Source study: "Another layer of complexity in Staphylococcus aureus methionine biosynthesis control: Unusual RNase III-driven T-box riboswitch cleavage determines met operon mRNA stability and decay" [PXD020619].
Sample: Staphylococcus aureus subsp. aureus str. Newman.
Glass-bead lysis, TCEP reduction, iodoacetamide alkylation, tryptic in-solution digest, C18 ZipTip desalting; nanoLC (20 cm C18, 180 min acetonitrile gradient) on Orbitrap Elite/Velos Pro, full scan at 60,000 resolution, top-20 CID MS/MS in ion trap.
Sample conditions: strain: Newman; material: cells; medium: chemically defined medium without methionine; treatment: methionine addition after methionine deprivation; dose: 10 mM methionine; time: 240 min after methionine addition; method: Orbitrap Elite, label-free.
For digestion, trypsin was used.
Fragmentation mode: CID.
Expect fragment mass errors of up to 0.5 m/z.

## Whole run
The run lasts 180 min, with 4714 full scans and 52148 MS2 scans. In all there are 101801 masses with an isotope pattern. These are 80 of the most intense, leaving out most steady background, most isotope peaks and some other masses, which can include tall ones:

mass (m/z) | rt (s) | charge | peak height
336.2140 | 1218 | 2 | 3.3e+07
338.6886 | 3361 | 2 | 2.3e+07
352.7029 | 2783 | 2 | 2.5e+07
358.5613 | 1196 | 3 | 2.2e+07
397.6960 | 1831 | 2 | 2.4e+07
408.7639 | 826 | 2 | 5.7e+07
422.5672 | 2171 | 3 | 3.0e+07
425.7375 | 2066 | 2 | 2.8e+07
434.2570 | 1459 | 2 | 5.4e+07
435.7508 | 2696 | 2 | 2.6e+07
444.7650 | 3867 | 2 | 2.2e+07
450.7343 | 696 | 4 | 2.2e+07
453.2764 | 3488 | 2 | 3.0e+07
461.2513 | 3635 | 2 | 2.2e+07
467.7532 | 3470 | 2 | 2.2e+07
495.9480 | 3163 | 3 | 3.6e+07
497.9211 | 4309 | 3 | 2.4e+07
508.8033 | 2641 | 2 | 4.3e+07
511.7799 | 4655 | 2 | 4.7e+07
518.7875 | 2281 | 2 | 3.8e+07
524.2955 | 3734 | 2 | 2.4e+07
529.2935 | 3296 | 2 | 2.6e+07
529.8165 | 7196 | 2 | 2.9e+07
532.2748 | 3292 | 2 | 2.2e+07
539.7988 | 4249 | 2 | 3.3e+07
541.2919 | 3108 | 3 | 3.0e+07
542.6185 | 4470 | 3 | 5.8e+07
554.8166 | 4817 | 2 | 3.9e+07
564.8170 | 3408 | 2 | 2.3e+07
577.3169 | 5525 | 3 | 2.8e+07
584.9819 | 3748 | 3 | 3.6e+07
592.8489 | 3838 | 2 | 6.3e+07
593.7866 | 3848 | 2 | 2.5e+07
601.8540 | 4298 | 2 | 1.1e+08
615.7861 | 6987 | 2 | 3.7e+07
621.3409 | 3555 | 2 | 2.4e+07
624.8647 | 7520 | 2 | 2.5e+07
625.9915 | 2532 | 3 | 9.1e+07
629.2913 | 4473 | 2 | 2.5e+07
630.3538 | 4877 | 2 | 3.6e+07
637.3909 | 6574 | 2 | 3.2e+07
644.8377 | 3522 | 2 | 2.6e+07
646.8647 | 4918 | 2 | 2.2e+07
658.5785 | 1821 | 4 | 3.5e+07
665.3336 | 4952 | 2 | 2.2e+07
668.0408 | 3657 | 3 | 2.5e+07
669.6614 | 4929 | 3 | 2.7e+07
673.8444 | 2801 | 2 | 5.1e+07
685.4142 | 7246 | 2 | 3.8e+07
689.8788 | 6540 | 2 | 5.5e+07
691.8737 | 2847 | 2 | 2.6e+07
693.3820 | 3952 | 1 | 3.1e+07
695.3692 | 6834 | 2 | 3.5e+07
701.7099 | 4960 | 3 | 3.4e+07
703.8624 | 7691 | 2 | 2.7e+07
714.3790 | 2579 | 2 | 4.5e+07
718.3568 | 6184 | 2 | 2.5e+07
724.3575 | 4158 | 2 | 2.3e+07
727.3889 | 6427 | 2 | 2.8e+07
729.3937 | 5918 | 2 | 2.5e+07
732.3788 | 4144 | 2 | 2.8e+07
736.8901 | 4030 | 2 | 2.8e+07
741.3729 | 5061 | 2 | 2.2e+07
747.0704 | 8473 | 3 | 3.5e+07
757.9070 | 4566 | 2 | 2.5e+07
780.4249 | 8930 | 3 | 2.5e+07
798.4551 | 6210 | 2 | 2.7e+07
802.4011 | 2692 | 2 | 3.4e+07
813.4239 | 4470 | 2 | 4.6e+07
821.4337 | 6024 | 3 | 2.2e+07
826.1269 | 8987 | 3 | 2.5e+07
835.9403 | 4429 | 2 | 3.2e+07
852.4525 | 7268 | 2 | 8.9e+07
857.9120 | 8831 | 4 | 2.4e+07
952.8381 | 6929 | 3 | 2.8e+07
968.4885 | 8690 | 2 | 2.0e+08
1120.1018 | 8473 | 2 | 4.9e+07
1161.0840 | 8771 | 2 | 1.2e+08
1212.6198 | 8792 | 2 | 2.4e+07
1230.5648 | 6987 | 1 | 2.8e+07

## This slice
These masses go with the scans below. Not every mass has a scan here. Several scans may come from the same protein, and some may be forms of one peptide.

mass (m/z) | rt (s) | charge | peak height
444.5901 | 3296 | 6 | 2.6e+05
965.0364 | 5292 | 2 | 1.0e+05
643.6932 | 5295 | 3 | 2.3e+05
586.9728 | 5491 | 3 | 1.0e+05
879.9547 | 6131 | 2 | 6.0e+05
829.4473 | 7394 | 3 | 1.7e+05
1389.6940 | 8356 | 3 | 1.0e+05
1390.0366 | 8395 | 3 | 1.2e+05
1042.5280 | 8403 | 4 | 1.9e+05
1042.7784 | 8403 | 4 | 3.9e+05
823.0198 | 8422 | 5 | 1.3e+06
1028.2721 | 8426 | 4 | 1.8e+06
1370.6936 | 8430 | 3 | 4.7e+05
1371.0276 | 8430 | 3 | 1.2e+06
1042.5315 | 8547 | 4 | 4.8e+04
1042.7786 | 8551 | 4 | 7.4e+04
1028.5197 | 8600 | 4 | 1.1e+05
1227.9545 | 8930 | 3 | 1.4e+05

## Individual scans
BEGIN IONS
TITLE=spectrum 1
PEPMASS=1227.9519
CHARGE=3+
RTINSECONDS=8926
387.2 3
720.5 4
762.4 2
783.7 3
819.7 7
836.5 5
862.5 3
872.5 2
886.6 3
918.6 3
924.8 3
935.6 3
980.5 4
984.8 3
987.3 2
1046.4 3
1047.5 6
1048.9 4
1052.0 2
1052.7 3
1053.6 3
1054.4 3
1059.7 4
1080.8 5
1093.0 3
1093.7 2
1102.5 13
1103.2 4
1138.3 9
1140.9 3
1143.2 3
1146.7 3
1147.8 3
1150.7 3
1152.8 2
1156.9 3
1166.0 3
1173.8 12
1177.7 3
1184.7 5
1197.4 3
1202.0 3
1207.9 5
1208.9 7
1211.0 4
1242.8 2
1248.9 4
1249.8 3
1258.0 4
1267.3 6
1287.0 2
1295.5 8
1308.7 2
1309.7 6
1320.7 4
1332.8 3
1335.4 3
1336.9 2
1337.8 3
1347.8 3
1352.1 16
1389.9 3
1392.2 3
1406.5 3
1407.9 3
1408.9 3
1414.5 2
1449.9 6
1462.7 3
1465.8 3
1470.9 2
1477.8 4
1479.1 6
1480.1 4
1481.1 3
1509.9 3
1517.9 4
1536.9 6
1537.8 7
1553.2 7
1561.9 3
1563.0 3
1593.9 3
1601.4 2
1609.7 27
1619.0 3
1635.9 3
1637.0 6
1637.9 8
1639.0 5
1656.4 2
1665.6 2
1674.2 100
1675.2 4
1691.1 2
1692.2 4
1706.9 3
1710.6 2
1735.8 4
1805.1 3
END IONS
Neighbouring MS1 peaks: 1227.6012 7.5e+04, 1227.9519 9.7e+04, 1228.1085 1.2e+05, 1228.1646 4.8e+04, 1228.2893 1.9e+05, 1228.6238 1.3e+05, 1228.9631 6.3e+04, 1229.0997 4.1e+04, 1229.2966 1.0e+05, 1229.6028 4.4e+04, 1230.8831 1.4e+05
Identified fragments: 1093.7 y10 | 1150.7 y11 +G | 1336.9 y13 +SV | 1407.9 y14 +A | 1080.8 b10 | 1509.9 b14 | 1637.9 b15 +Q | 1046.4 b19^2 | 1102.5 b20^2 +I | 1138.3 b21^2 +A | 1173.8 b22^2 +A | 1352.1 b26^2 | 1609.7 b31^2 | 1674.2 b32^2 +E | 1389.9 y14-H2O | 1408.9 y14+i | 1639.0 b15+i
Match: THLSDLDIANQSTLQPIKDIAASVGISEDALEPYG (high)
Source protein: Formate--tetrahydrofolate ligase (fhs, A6QHR5)

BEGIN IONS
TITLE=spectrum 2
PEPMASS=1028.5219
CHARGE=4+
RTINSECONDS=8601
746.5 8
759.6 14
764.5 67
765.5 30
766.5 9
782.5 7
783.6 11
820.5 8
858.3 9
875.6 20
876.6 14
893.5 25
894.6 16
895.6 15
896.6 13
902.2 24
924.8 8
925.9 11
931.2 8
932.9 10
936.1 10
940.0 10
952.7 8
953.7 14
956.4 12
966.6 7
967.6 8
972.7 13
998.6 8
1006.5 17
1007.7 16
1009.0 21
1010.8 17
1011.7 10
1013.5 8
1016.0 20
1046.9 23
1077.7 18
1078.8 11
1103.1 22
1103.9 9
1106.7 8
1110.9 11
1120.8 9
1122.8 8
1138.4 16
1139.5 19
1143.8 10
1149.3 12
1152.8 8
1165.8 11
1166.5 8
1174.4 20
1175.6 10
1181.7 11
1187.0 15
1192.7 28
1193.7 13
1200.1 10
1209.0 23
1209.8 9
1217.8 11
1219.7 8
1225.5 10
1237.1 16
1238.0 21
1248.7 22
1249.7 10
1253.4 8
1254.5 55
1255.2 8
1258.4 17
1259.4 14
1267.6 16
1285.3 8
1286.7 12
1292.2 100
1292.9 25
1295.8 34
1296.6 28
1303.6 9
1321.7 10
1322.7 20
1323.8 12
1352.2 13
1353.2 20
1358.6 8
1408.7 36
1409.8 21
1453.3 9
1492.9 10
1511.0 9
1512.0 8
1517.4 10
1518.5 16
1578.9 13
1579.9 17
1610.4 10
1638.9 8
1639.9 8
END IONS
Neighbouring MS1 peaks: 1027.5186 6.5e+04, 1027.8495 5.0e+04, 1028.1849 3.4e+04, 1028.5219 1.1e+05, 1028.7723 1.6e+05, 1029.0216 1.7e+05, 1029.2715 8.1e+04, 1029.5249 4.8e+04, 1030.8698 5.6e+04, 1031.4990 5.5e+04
Identified fragments: 764.5 y6 | 893.5 y7 +E | 1006.5 y8 +L | 1077.7 y9 +A | 1192.7 y10 +D | 1321.7 y11 +E | 1408.7 y12 +S | 1578.9 y14 +GI | 1237.1 y23^2 | 1254.5 y35^3 | 782.5 b7 | 966.6 b9 +IA | 1638.9 b15 | 1103.1 b20^2 | 1174.4 b22^2 +AA | 1217.8 b23^2 +S | 1295.8 b25^2 +VG | 746.5 y6-H2O | 765.5 y6+i | 894.6 y7+i | 1078.8 y9+i | 1193.7 y10+i | 1409.8 y12+i | 1639.9 b15+i
Match: THLSDLDIAN[+0.9840]QSTLQPIKDIAASVGISEDALEPYGHYK (low) or THLSDLDIANQ[+0.9840]STLQPIKDIAASVGISEDALEPYGHYK (very low) or THLSDLDIANQSTLQ[+0.9840]PIKDIAASVGISEDALEPYGHYK (very low)
Positional isomers that this scan does not fully resolve.
Source protein: Formate--tetrahydrofolate ligase (fhs, A6QHR5)

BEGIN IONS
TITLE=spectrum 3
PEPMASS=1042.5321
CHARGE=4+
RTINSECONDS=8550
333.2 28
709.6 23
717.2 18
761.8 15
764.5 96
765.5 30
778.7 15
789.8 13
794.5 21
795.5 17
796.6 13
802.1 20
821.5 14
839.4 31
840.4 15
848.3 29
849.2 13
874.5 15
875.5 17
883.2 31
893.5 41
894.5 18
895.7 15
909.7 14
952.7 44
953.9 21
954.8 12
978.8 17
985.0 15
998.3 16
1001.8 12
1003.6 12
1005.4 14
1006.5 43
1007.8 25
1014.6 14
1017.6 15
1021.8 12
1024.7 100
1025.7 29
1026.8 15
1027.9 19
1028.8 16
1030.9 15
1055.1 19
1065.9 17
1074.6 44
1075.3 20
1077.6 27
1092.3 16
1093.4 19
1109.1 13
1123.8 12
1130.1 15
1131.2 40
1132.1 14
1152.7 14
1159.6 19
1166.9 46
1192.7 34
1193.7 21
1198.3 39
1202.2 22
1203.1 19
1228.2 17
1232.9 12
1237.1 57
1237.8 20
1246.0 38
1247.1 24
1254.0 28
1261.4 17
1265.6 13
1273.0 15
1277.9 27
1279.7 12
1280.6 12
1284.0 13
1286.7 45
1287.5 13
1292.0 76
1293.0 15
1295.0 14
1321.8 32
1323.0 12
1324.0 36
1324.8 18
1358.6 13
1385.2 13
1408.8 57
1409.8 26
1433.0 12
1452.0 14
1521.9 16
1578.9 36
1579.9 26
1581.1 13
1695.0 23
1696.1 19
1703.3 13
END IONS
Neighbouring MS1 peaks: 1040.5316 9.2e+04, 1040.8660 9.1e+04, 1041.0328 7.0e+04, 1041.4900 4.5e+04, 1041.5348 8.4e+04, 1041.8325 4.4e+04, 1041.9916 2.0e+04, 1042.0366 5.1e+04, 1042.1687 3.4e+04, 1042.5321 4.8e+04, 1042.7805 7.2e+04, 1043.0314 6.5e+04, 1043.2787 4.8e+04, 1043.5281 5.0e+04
Identified fragments: 764.5 y6 | 893.5 y7 +E | 1006.5 y8 +L | 1077.6 y9 +A | 1192.7 y10 +D | 1321.8 y11 +E | 1408.8 y12 +S | 1521.9 y13 +I | 1578.9 y14 +G | 1452.0 y27^2 | 1695.0 b15 | 1074.6 b19^2 | 1131.2 b20^2 +I | 1166.9 b21^2 +A | 1202.2 b22^2 +A | 1246.0 b23^2 +S | 1324.0 b25^2 +VG | 875.5 y7-H2O | 821.5 b7-H2O | 1324.8 a12 | 839.4 b7 or y15^2 | 883.2 y16^2 or b25^3 | 1237.1 y23^2 or b23-H2O^2 | 765.5 y6+i | 894.5 y7+i | 1193.7 y10+i | 1409.8 y12+i | 1579.9 y14+i | 1696.1 b15+i
Match: TH[+57.0215]LSDLDIANQSTLQPIKDIAASVGISEDALEPYGHYK (very low) or [+57.0215]-THLSDLDIANQSTLQPIKDIAASVGISEDALEPYGHYK (very low) or THLSD[+57.0215]LDIANQSTLQPIKDIAASVGISEDALEPYGHYK (very low) or THLSDLD[+57.0215]IANQSTLQPIKDIAASVGISEDALEPYGHYK (very low)
Positional isomers that this scan does not fully resolve.
Source protein: Formate--tetrahydrofolate ligase (fhs, A6QHR5), if the peptide is right

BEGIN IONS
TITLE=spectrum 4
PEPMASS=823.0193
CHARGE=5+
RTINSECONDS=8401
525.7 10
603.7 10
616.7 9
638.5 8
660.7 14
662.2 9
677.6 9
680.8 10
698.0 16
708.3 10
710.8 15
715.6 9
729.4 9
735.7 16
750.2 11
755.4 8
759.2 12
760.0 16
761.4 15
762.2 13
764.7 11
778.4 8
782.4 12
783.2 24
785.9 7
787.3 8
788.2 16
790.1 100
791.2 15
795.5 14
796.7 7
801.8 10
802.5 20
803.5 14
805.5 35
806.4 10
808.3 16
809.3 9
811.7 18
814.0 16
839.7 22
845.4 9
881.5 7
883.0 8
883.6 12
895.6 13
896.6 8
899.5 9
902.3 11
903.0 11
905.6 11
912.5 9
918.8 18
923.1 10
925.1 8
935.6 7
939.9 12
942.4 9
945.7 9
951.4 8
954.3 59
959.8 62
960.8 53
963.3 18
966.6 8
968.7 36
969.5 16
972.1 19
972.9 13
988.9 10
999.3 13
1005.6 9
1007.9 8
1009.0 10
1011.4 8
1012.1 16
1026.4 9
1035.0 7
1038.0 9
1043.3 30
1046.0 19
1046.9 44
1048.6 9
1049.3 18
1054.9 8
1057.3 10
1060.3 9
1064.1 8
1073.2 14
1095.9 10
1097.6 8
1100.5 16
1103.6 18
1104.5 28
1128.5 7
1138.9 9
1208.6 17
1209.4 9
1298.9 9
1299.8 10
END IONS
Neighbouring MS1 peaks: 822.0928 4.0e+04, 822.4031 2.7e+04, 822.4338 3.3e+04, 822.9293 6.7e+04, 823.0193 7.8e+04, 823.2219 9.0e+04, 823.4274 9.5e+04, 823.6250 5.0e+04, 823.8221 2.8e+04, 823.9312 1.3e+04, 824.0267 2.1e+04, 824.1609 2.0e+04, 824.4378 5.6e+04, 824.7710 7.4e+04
Identified fragments: 790.1 y14^2 | 954.3 y18^2 | 968.7 y27^3 | 782.4 b7 | 895.6 b8 +I | 966.6 b9 +A | 1208.6 b11 +NQ | 1046.0 b19^2 | 896.6 b8+i
Match: THLSDLDIANQSTLQPIKDIAASVGISEDALEPYGHYK with an M+1 precursor (medium) or THLSDLDIANQSTLQ[+0.9840]PIKDIAASVGISEDALEPYGHYK (very low)
Source protein: Formate--tetrahydrofolate ligase (fhs, A6QHR5), if the peptide is right

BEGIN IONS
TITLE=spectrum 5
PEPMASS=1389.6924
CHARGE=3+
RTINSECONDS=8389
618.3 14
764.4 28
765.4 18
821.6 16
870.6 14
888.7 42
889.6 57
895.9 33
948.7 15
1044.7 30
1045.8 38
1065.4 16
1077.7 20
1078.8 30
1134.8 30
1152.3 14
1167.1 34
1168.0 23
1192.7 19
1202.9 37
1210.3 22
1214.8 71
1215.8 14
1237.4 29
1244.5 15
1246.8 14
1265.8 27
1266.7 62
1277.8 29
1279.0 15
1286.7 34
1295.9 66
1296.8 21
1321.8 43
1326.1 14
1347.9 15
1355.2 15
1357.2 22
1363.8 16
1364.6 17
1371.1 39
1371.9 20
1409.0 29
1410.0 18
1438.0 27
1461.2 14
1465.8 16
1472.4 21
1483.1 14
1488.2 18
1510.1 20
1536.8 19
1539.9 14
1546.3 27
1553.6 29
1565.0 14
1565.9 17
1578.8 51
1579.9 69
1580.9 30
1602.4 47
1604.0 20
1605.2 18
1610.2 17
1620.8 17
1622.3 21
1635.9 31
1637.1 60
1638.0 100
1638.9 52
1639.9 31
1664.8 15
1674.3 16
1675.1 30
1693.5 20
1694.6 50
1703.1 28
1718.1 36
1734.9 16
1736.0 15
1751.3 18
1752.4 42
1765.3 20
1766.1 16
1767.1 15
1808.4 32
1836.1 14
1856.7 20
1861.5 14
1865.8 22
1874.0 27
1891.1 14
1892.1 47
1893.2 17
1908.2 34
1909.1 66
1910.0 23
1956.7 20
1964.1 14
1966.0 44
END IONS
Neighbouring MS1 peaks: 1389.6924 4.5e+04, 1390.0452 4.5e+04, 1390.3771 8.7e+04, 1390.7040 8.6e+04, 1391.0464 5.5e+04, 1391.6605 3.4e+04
Identified fragments: 764.4 y6 | 1077.7 y9 +ALE | 1192.7 y10 +D | 1465.8 y12 +SE[+57.0215] | 1578.8 y13 +I | 1635.9 y14 +G | 1964.1 y18 | 1265.8 y23^2 | 1637.1 y30^2 | 1510.1 b14 | 1266.7 b24^2 | 948.7 b9-H2O | 1277.8 b12-H2O | 1638.0 b15 or b31^2 | 1693.5 y31^2 or b32-H2O^2 | 1734.9 y15 or b16 | 1751.3 y32^2 or b33^2 | 765.4 y6+i | 1279.0 b12-H2O+i
Match: THLSDLDIANQSTLQPIKDIAASVGISE[+57.0215]DALEPYGHYK (very low) or THLSDLDIANQSTLQPIK[+57.0215]DIAASVGISEDALEPYGHYK (very low) or THLSDLDIANQSTLQPIKDIAASVGISEDALEPYGH[+57.0215]YK (very low)
Positional isomers that this scan does not fully resolve.
Source protein: Formate--tetrahydrofolate ligase (fhs, A6QHR5), if the peptide is right

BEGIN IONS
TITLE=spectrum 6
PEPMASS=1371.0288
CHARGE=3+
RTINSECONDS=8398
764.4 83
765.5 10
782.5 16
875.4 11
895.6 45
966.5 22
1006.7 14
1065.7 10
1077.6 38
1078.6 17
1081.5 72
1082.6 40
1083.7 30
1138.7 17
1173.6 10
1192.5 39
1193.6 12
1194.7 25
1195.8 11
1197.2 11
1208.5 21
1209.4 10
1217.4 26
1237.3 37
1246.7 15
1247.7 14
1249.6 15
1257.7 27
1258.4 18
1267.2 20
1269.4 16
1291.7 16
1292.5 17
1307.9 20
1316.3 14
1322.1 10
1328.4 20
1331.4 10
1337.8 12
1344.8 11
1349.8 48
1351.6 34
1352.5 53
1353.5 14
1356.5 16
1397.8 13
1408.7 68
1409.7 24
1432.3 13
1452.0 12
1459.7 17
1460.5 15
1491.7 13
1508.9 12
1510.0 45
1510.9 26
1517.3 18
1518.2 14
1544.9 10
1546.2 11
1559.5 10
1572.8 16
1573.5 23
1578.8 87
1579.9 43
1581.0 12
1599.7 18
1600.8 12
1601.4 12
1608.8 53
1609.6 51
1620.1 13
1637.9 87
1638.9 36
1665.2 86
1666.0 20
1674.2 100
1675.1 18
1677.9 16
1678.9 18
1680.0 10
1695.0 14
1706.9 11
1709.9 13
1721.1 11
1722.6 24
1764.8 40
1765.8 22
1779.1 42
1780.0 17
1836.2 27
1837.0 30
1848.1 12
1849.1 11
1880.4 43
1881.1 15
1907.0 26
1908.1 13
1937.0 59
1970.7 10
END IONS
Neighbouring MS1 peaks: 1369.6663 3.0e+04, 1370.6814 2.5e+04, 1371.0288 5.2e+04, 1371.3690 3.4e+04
Compared with scan 1, the neutral mass is about 429.23 Da heavier. Recurring here: scan 1's b21^2, b26^2 and b32^2.
Identified fragments: 764.4 y6 | 1077.6 y9 +ALE | 1192.5 y10 +D | 1408.7 y12 +SE | 1578.8 y14 +GI | 1677.9 y15 +V | 1764.8 y16 +S | 1907.0 y18 +AA | 1237.3 y23^2 | 1573.5 y29^2 | 1608.8 y30^2 +A | 1880.4 y35^2 | 1937.0 y36^2 +L | 782.5 b7 | 895.6 b8 +I | 966.5 b9 +A | 1081.5 b10 +N[+0.9840] | 1397.8 b13 +QST | 1138.7 b21^2 | 1267.2 b24^2 +ASV | 1352.5 b26^2 +GI | 1674.2 b32^2 | 875.4 y7-H2O | 1508.9 b29-H2O^2 | 765.5 y6+i | 1078.6 y9+i | 1082.6 b10+i | 1193.6 y10+i | 1409.7 y12+i | 1579.9 y14+i | 1678.9 y15+i | 1765.8 y16+i | 1908.1 y18+i
Match: THLSDLDIAN[+0.9840]QSTLQPIKDIAASVGISEDALEPYGHYK (medium) or THLSDLDIANQSTLQ[+0.9840]PIKDIAASVGISEDALEPYGHYK (very low) or THLSDLDIANQSTLQPIKDIAASVGISEDALEPYGHYK with an M+1 precursor (very low) or THLSDLDIANQ[+0.9840]STLQPIKDIAASVGISEDALEPYGHYK (very low)
Source protein: Formate--tetrahydrofolate ligase (fhs, A6QHR5)

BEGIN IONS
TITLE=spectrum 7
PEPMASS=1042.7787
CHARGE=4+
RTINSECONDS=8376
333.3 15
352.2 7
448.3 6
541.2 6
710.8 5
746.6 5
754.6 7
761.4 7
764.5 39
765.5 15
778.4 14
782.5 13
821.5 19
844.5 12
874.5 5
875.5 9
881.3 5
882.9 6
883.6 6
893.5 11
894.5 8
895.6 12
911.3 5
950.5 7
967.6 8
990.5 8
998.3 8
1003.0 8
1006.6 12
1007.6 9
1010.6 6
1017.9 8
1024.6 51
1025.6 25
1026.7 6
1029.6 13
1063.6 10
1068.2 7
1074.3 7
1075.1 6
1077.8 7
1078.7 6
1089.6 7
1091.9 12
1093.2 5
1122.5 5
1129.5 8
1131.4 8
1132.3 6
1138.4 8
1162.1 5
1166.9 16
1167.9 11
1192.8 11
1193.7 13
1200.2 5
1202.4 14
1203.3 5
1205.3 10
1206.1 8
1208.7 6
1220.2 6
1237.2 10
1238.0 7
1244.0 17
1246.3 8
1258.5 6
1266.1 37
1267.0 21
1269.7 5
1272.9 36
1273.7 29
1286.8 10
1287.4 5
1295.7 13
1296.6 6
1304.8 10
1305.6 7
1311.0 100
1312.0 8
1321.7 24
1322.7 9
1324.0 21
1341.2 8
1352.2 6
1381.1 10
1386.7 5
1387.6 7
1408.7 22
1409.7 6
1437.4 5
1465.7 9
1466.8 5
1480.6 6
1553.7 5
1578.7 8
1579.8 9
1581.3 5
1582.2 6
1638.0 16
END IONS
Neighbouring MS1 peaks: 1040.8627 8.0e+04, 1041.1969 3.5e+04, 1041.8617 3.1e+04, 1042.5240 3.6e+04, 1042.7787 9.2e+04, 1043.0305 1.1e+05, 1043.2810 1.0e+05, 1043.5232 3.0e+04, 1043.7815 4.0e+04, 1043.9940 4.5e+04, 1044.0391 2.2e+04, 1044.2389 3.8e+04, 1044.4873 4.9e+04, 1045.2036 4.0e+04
Identified fragments: 764.5 y6 | 893.5 y7 +E | 1006.6 y8 +L | 1077.8 y9 +A | 1321.7 y11 +ED | 1408.7 y12 +S | 761.4 y13^2 +I | 1578.7 y14 +G | 1010.6 y19^2 | 1266.1 y23^2 | 1386.7 y25^2 +LQ | 1437.4 y26^2 +T | 1244.0 y34^3 | 1272.9 y35^3 +S | 1311.0 y36^3 +L | 352.2 b3 +THL | 782.5 b7 | 895.6 b8 +I | 448.3 b8^2 | 1295.7 b12 | 1246.3 b23^2 | 1381.1 b26^2 +VGI | 875.5 y7-H2O | 1063.6 b10-NH3 | 1193.7 b22-H2O^2 | 1237.2 b23-H2O^2 | 1286.8 b24-H2O^2 | 765.5 y6+i | 894.5 y7+i | 1007.6 y8+i | 1078.7 y9+i | 1296.6 b12+i | 1322.7 y11+i | 1409.7 y12+i | 1579.8 y14+i
Match: THLSDLDIANQSTLQPIK[+58.0055]DIAASVGISEDALEPYGHYK (medium)
Source protein: Formate--tetrahydrofolate ligase (fhs, A6QHR5), if the peptide is right

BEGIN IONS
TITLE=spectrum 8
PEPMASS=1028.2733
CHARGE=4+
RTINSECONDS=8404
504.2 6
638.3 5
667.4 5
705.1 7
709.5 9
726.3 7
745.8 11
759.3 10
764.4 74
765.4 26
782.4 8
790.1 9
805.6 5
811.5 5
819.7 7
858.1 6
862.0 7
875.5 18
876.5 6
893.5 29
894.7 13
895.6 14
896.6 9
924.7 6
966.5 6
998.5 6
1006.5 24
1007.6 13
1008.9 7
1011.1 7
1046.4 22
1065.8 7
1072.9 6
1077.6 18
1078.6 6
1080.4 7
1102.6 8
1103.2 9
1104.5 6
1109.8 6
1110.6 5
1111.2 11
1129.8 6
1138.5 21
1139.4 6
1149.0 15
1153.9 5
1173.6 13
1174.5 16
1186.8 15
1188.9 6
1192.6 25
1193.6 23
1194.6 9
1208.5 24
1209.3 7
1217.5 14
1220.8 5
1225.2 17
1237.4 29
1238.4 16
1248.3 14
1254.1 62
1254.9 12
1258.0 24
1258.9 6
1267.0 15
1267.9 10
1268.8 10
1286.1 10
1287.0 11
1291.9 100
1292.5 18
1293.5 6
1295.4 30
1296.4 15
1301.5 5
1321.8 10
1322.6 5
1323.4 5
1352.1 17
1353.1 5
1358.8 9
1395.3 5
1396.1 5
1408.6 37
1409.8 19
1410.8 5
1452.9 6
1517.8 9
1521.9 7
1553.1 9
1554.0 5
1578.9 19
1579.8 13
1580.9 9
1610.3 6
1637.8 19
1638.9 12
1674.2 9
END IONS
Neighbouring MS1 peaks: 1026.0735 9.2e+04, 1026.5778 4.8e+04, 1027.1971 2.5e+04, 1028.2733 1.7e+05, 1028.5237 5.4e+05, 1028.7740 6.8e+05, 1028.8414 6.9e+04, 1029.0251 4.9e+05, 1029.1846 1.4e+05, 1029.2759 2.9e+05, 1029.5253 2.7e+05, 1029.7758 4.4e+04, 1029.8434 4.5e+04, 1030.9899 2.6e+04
Relative to scan 1, this peptide measures about 428.23 Da heavier. Recurring here: that scan's b10, b15, b19^2, b20^2, b22^2 and b26^2. Moved by the same mass: scan 1's y10 to 1521.9 (y13 here), y11 to 1578.9 (y14 here).
Identified fragments: 504.2 y4 | 764.4 y6 +PY | 893.5 y7 +E | 1006.5 y8 +L | 1077.6 y9 +A | 1192.6 y10 +D | 1408.6 y12 +SE | 1521.9 y13 +I | 1578.9 y14 +G | 790.1 y14^2 | 1237.4 y23^2 | 1254.1 y35^3 | 782.4 b7 | 966.5 b9 +IA | 1080.4 b10 +N | 1637.8 b15 | 1046.4 b19^2 | 1102.6 b20^2 +I | 759.3 b21^3 +A | 1173.6 b22^2 +A | 1267.0 b24^2 +SV | 1295.4 b25^2 +G | 1352.1 b26^2 +I | 1395.3 b27^2 +S | 1517.8 b29^2 +ED | 1553.1 b30^2 +A | 1149.0 y32^3 or b33^3 | 765.4 y6+i | 894.7 y7+i | 1007.6 y8+i | 1078.6 y9+i | 1193.6 y10+i | 1409.8 y12+i | 1579.8 y14+i | 1638.9 b15+i
Match: THLSDLDIANQSTLQPIKDIAASVGISEDALEPYGHYK (high)
Source protein: Formate--tetrahydrofolate ligase (fhs, A6QHR5)

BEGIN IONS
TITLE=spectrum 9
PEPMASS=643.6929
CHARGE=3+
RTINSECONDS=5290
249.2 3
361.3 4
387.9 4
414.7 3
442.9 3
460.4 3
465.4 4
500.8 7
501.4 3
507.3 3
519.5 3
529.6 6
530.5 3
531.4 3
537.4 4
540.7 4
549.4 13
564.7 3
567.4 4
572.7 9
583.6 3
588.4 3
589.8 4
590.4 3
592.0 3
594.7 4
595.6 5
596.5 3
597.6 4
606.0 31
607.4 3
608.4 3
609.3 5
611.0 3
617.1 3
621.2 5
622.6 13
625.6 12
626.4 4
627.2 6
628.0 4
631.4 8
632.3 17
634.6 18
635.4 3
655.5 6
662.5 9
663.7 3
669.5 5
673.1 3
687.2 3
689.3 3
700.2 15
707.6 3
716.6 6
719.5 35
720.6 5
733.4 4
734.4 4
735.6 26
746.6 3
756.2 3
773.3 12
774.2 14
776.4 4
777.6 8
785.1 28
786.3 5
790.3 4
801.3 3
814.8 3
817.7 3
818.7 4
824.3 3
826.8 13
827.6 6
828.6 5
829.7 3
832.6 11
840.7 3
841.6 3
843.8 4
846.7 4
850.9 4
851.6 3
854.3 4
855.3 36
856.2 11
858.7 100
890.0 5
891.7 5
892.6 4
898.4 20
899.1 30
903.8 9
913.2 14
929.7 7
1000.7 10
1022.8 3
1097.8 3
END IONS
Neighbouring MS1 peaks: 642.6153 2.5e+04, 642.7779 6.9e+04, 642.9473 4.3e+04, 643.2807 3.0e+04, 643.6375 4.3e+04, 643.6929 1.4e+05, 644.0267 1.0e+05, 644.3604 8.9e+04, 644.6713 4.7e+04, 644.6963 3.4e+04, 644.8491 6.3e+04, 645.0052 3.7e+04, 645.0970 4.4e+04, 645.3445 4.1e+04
Identified fragments: 662.5 y6 | 719.5 y7 +G | 832.6 y8 +L | 1000.7 y10 +PA | 700.2 y13^2 +LRE | 735.6 y14^2 +A | 785.1 y15^2 +V | 858.7 y16^2 +M[+15.9949] | 361.3 b3 +NVM[+15.9949] | 460.4 b4 +V | 531.4 b5 +A | 1097.8 b10 | 549.4 b10^2 | 899.1 y17-H2O^2 | 625.6 b12-H2O^2 | 826.8 b16-H2O^2 | 606.0 b11^2 or y17^3 | 634.6 b12^2 or y12-H2O^2 | 663.7 y6+i | 720.6 y7+i
Match: NVM[+15.9949]VALREPALGPTFGIK (high)
Source protein: Formate--tetrahydrofolate ligase (fhs, A6QHR5)

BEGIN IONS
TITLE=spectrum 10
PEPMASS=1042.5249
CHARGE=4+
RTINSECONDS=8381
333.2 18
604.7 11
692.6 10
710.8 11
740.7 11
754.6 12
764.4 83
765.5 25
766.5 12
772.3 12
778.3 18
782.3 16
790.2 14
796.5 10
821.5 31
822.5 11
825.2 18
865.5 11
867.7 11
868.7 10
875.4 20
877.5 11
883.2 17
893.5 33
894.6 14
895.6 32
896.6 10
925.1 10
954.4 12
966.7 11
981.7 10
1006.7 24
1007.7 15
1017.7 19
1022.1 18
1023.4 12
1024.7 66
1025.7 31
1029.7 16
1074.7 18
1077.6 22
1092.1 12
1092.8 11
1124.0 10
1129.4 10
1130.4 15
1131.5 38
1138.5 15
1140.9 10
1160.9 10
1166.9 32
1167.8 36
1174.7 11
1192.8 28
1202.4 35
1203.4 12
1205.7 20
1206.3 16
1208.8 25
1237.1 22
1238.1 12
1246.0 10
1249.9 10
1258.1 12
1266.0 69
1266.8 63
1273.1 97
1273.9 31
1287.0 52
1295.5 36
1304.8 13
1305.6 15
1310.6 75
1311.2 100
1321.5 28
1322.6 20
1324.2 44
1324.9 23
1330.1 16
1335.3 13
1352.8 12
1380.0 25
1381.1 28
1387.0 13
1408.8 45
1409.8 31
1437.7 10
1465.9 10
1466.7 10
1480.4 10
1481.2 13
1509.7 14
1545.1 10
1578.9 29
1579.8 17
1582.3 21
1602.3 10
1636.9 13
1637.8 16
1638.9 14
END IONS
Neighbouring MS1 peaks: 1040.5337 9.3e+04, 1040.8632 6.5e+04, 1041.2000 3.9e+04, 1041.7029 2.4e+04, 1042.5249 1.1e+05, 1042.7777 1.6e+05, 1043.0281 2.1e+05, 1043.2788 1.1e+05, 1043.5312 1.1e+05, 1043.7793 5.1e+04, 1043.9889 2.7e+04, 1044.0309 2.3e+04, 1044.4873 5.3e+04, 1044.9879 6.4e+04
Against scan 8, the neutral mass is about 57.01 Da heavier. Recurring here: scan 8's y6, y7, y8, y9, y10, y12, y14 and y14^2. Shifted by that mass, divided by the ion's charge: that scan's b19^2 to 1074.7, b20^2 to 1131.5, b22^2 to 1202.4, b25^2 to 1324.2, y23^2 to 1266.0.
Identified fragments: 764.4 y6 | 893.5 y7 +E | 1006.7 y8 +L | 1077.6 y9 +A | 1192.8 y10 +D | 1408.8 y12 +SE | 1578.9 y14 +GI | 790.2 y14^2 | 1160.9 y21^2 | 1266.0 y23^2 +PI | 1330.1 y24^2 +Q | 1480.4 y27^2 +STL | 1636.9 y30^2 +ANQ | 1205.7 y33^3 +LDI | 1273.1 y35^3 +SD | 1310.6 y36^3 +L | 782.3 b7 | 895.6 b8 +I | 966.7 b9 +A | 1208.8 b11 +NQ | 1509.7 b14 +STL | 1074.7 b19^2 | 1131.5 b20^2 +I | 1166.9 b21^2 +A | 1202.4 b22^2 +A | 1246.0 b23^2 +S | 1324.2 b25^2 +VG | 1287.0 b36^3 | 1174.7 y10-H2O | 877.5 b8-H2O | 883.2 y16^2 or b25^3 | 1167.8 y32^3 or b33^3 | 1295.5 b24^2 or b12 | 1637.8 b15 or b31^2 | 765.5 y6+i | 894.6 y7+i | 896.6 b8+i | 1007.7 y8+i | 1409.8 y12+i | 1579.8 y14+i
Match: THLSDLDIANQSTLQPIK[+57.0215]DIAASVGISEDALEPYGHYK (low) or THLSDLDIANQSTLQPIKD[+57.0215]IAASVGISEDALEPYGHYK (very low)
Positional isomers that this scan does not fully resolve.
Source protein: Formate--tetrahydrofolate ligase (fhs, A6QHR5), if the peptide is right

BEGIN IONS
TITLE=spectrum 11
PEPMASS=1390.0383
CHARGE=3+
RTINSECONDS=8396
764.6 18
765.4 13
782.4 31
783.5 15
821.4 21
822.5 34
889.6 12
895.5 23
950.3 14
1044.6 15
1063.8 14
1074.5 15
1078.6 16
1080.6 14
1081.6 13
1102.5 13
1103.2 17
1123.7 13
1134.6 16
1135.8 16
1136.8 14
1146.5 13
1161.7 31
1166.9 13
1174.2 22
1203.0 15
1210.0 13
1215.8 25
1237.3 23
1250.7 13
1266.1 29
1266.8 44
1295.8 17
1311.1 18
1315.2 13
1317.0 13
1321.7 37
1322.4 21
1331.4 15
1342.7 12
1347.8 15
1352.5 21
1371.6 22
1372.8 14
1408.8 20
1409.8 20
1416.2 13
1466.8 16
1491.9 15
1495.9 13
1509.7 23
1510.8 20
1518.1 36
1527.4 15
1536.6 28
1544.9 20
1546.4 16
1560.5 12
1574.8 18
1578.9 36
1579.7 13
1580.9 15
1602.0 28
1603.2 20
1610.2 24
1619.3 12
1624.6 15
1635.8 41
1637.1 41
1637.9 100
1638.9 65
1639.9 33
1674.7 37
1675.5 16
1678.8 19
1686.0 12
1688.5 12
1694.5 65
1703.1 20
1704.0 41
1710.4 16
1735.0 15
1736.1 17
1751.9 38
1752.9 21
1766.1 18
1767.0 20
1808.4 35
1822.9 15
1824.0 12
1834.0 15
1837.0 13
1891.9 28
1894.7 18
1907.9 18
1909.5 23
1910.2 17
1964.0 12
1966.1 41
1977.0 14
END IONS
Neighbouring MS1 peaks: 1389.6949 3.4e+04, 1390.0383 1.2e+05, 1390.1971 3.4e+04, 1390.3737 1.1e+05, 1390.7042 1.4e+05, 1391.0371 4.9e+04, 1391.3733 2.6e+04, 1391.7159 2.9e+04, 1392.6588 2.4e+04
Identified fragments: no ion series assigned
Match: unknown

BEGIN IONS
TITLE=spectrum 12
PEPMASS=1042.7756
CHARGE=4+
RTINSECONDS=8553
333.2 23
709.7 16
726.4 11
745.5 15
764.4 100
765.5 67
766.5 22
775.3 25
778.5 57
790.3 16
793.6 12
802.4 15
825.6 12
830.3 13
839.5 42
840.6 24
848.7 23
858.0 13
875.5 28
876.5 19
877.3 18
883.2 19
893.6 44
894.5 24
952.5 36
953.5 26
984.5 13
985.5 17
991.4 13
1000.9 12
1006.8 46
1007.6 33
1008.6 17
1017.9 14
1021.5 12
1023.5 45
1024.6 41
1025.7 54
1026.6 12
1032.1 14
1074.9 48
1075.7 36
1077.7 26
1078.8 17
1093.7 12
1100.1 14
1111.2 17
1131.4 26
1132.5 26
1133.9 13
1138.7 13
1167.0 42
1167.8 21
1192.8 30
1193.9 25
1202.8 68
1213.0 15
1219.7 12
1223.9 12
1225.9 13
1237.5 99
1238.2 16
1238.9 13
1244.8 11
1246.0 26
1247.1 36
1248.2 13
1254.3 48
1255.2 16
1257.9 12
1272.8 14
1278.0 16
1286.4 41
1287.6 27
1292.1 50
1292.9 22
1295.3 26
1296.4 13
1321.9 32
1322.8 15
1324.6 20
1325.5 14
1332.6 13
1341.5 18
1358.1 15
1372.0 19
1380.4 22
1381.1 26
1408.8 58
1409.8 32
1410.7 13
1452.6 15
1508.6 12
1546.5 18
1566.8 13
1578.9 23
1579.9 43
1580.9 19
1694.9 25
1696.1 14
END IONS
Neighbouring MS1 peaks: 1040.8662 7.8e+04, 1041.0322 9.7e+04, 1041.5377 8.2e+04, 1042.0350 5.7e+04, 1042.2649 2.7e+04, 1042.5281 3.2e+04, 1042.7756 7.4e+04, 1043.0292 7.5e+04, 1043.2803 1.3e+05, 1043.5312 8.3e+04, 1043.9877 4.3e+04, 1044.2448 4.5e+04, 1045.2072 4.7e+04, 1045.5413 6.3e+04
Identified fragments: no ion series assigned
Match: no reliable match

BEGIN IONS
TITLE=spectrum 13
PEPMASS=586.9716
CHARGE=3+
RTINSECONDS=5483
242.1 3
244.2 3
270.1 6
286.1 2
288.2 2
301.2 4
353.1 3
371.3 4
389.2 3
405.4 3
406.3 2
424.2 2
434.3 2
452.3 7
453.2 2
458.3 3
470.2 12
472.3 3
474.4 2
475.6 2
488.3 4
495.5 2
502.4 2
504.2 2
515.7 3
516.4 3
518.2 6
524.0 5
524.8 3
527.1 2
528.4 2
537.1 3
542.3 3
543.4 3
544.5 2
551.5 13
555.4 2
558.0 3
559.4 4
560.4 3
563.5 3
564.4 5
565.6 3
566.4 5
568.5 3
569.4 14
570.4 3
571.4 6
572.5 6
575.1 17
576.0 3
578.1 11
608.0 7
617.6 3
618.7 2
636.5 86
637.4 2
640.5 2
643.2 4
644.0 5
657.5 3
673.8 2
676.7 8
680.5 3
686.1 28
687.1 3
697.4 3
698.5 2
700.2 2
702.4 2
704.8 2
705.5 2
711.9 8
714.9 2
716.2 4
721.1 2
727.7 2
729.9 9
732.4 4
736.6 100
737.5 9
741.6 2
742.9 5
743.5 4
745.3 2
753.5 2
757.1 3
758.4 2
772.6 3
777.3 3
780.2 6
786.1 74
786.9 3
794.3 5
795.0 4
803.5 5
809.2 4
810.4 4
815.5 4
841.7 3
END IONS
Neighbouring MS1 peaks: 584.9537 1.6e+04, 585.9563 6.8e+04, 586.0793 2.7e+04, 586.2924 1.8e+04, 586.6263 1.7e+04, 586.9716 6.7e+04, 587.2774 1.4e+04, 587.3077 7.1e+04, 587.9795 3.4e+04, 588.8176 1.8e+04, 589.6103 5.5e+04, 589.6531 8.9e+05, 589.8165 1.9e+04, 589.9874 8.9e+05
Identified fragments: no ion series assigned
Match: unassigned

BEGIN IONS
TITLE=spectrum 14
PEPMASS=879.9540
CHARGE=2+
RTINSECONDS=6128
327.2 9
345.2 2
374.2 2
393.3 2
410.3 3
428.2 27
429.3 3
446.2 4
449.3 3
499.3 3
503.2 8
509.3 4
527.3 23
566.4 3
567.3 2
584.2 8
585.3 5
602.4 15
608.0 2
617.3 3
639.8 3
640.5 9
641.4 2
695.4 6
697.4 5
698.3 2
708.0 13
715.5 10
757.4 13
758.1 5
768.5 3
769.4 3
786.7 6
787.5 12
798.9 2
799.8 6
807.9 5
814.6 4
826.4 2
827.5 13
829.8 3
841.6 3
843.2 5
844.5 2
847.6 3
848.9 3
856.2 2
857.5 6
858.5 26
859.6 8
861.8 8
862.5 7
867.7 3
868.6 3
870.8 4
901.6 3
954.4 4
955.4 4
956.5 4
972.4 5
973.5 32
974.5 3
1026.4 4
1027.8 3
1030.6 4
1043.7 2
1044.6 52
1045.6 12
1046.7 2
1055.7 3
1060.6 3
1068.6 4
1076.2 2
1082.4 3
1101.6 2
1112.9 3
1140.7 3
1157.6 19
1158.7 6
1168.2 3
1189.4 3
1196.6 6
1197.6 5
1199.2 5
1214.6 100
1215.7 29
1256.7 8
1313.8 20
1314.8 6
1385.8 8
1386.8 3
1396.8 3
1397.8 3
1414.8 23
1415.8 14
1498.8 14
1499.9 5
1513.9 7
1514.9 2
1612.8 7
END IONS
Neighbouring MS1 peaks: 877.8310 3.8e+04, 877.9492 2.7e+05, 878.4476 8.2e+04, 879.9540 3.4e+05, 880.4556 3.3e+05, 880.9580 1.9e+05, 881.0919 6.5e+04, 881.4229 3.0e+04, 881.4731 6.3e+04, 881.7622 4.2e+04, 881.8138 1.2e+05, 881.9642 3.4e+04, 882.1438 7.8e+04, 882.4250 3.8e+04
Identified fragments: 374.2 y3 +LNK | 503.2 y4 +E | 640.5 y5 +H | 787.5 y6 +F | 858.5 y7 +A | 973.5 y8 +D | 1044.6 y9 +A | 1157.6 y10 +L | 1214.6 y11 +G | 1313.8 y12 +V | 1414.8 y13 +T | 708.0 y13^2 | 1513.9 y14 +V | 757.4 y14^2 | 345.2 b3 +[+57.0215]-STV | 446.2 b4 +T | 602.4 b6 +VG | 715.5 b7 +L | 901.6 b9 +AD | 1256.7 b12 +AFH | 1385.8 b13 +E | 1498.8 b14 +L | 1612.8 b15 +N | 956.5 y8-NH3 | 1140.7 y10-NH3 | 1196.6 y11-H2O | 1396.8 y13-H2O | 327.2 b3-H2O | 428.2 b4-H2O | 527.3 b5-H2O | 697.4 b7-H2O | 768.5 b8-H2O | 1101.6 b11-H2O | 641.4 y5+i | 698.3 b7-H2O+i | 859.6 y7+i | 974.5 y8+i | 1045.6 y9+i | 1158.7 y10+i | 1215.7 y11+i | 1314.8 y12+i | 1386.8 b13+i | 1415.8 y13+i | 1499.9 b14+i | 1514.9 y14+i
Match: [+57.0215]-STVTVGLADAFHELNK (medium)
Source protein: Formate--tetrahydrofolate ligase (fhs, A6QHR5), if the peptide is right

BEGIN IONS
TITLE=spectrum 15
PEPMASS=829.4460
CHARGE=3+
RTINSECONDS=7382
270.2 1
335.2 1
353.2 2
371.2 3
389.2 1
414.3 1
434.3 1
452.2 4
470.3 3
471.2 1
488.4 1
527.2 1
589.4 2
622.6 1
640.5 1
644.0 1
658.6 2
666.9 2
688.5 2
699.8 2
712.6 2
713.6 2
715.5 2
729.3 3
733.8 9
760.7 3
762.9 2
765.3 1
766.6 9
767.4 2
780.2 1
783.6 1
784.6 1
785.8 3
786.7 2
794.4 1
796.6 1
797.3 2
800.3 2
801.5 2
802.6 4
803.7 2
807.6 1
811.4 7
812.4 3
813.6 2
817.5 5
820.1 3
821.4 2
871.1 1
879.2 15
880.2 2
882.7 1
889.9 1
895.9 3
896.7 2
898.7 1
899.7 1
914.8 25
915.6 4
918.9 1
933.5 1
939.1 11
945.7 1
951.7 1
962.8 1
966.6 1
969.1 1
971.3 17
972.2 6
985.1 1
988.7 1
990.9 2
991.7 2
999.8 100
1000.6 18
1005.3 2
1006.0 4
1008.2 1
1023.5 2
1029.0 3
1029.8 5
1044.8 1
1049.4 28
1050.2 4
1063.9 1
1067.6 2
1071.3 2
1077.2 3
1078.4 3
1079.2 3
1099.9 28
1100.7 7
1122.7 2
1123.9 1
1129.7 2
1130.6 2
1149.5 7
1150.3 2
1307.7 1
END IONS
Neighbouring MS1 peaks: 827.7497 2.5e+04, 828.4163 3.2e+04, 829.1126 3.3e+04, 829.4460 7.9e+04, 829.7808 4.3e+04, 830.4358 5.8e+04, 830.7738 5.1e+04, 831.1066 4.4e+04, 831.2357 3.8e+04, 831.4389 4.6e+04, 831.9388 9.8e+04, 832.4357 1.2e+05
Identified fragments: 688.5 y6 | 802.6 y7 +N | 785.8 y13^2 | 821.4 y14^2 +A | 879.2 y15^2 +D | 914.8 y16^2 +A | 971.3 y17^2 +L | 999.8 y18^2 +G | 1049.4 y19^2 +V | 766.6 y21^3 +VT | 729.3 b8 | 371.2 b4-H2O | 470.3 b5-H2O | 733.8 y20^3 or b21^3 | 1099.9 y20^2 or b21^2 | 471.2 b5-H2O+i | 803.7 y7+i
Match: STVTVGLADAFHELNKNVMVALR with an M+1 precursor (high)
Source protein: Formate--tetrahydrofolate ligase (fhs, A6QHR5)

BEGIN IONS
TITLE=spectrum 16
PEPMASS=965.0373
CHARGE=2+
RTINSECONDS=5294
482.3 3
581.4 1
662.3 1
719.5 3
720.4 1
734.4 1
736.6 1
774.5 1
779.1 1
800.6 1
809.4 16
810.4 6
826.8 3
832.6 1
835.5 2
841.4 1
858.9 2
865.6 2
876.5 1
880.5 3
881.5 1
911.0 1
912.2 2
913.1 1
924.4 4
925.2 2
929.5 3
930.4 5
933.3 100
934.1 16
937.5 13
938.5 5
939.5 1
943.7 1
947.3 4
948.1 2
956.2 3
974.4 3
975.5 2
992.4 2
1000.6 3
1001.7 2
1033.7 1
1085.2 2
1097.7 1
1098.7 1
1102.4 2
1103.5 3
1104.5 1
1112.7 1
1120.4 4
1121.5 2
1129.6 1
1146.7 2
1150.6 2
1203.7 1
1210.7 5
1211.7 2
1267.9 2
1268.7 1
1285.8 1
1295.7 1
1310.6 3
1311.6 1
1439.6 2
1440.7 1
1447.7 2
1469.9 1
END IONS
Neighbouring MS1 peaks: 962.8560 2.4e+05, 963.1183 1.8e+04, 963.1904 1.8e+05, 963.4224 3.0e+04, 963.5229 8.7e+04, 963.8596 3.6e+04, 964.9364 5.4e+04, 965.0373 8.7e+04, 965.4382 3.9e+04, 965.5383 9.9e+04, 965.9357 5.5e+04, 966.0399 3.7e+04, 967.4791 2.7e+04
Identified fragments: 719.5 y7 | 1000.6 y10 +PAL | 929.5 b8 | 1210.7 b11 +PAL | 956.2 p-H2O^2 | 720.4 y7+i | 1211.7 b11+i
Match: NVM[+15.9949]VALREPALGPTFGIK (fairly high)
Source protein: Formate--tetrahydrofolate ligase (fhs, A6QHR5)

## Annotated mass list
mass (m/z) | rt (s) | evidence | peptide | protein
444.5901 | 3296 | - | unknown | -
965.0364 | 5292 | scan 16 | NVM[+15.9949]VALREPALGPTFGIK | fhs
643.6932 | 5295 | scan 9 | NVM[+15.9949]VALREPALGPTFGIK | fhs
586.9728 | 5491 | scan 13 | unknown | -
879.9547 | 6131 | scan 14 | [+57.0215]-STVTVGLADAFHELNK (uncertain) | fhs, if the peptide is right
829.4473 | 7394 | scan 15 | STVTVGLADAFHELNKNVMVALR with an M+1 precursor | fhs
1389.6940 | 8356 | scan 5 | THLSDLDIANQSTLQPIKDIAASVGISE[+57.0215]DALEPYGHYK (only a guess) | fhs, if the peptide is right
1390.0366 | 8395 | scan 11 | unknown | -
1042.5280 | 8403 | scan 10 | THLSDLDIANQSTLQPIK[+57.0215]DIAASVGISEDALEPYGHYK (uncertain) | fhs, if the peptide is right
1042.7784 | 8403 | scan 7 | THLSDLDIANQSTLQPIK[+58.0055]DIAASVGISEDALEPYGHYK (uncertain) | fhs, if the peptide is right
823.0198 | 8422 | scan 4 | THLSDLDIANQSTLQPIKDIAASVGISEDALEPYGHYK with an M+1 precursor (uncertain) | fhs, if the peptide is right
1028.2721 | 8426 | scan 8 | THLSDLDIANQSTLQPIKDIAASVGISEDALEPYGHYK | fhs
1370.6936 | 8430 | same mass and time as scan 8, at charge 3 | THLSDLDIANQSTLQPIKDIAASVGISEDALEPYGHYK | fhs
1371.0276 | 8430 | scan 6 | THLSDLDIAN[+0.9840]QSTLQPIKDIAASVGISEDALEPYGHYK (modification uncertain) | fhs
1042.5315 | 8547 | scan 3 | TH[+57.0215]LSDLDIANQSTLQPIKDIAASVGISEDALEPYGHYK (only a guess) | fhs, if the peptide is right
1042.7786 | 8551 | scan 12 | unknown | -
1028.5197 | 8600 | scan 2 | THLSDLDIAN[+0.9840]QSTLQPIKDIAASVGISEDALEPYGHYK (site uncertain) | fhs
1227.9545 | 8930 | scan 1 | THLSDLDIANQSTLQPIKDIAASVGISEDALEPYG | fhs

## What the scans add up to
- Scans 1, 2, 6, 8, 9, 15 and 16: 4 peptides of Formate--tetrahydrofolate ligase (fhs, A6QHR5). These scans cover residues 2-39 and 72-105 of its 555 residues. Scans 3, 4, 5, 7, 10 and 14 may belong here too.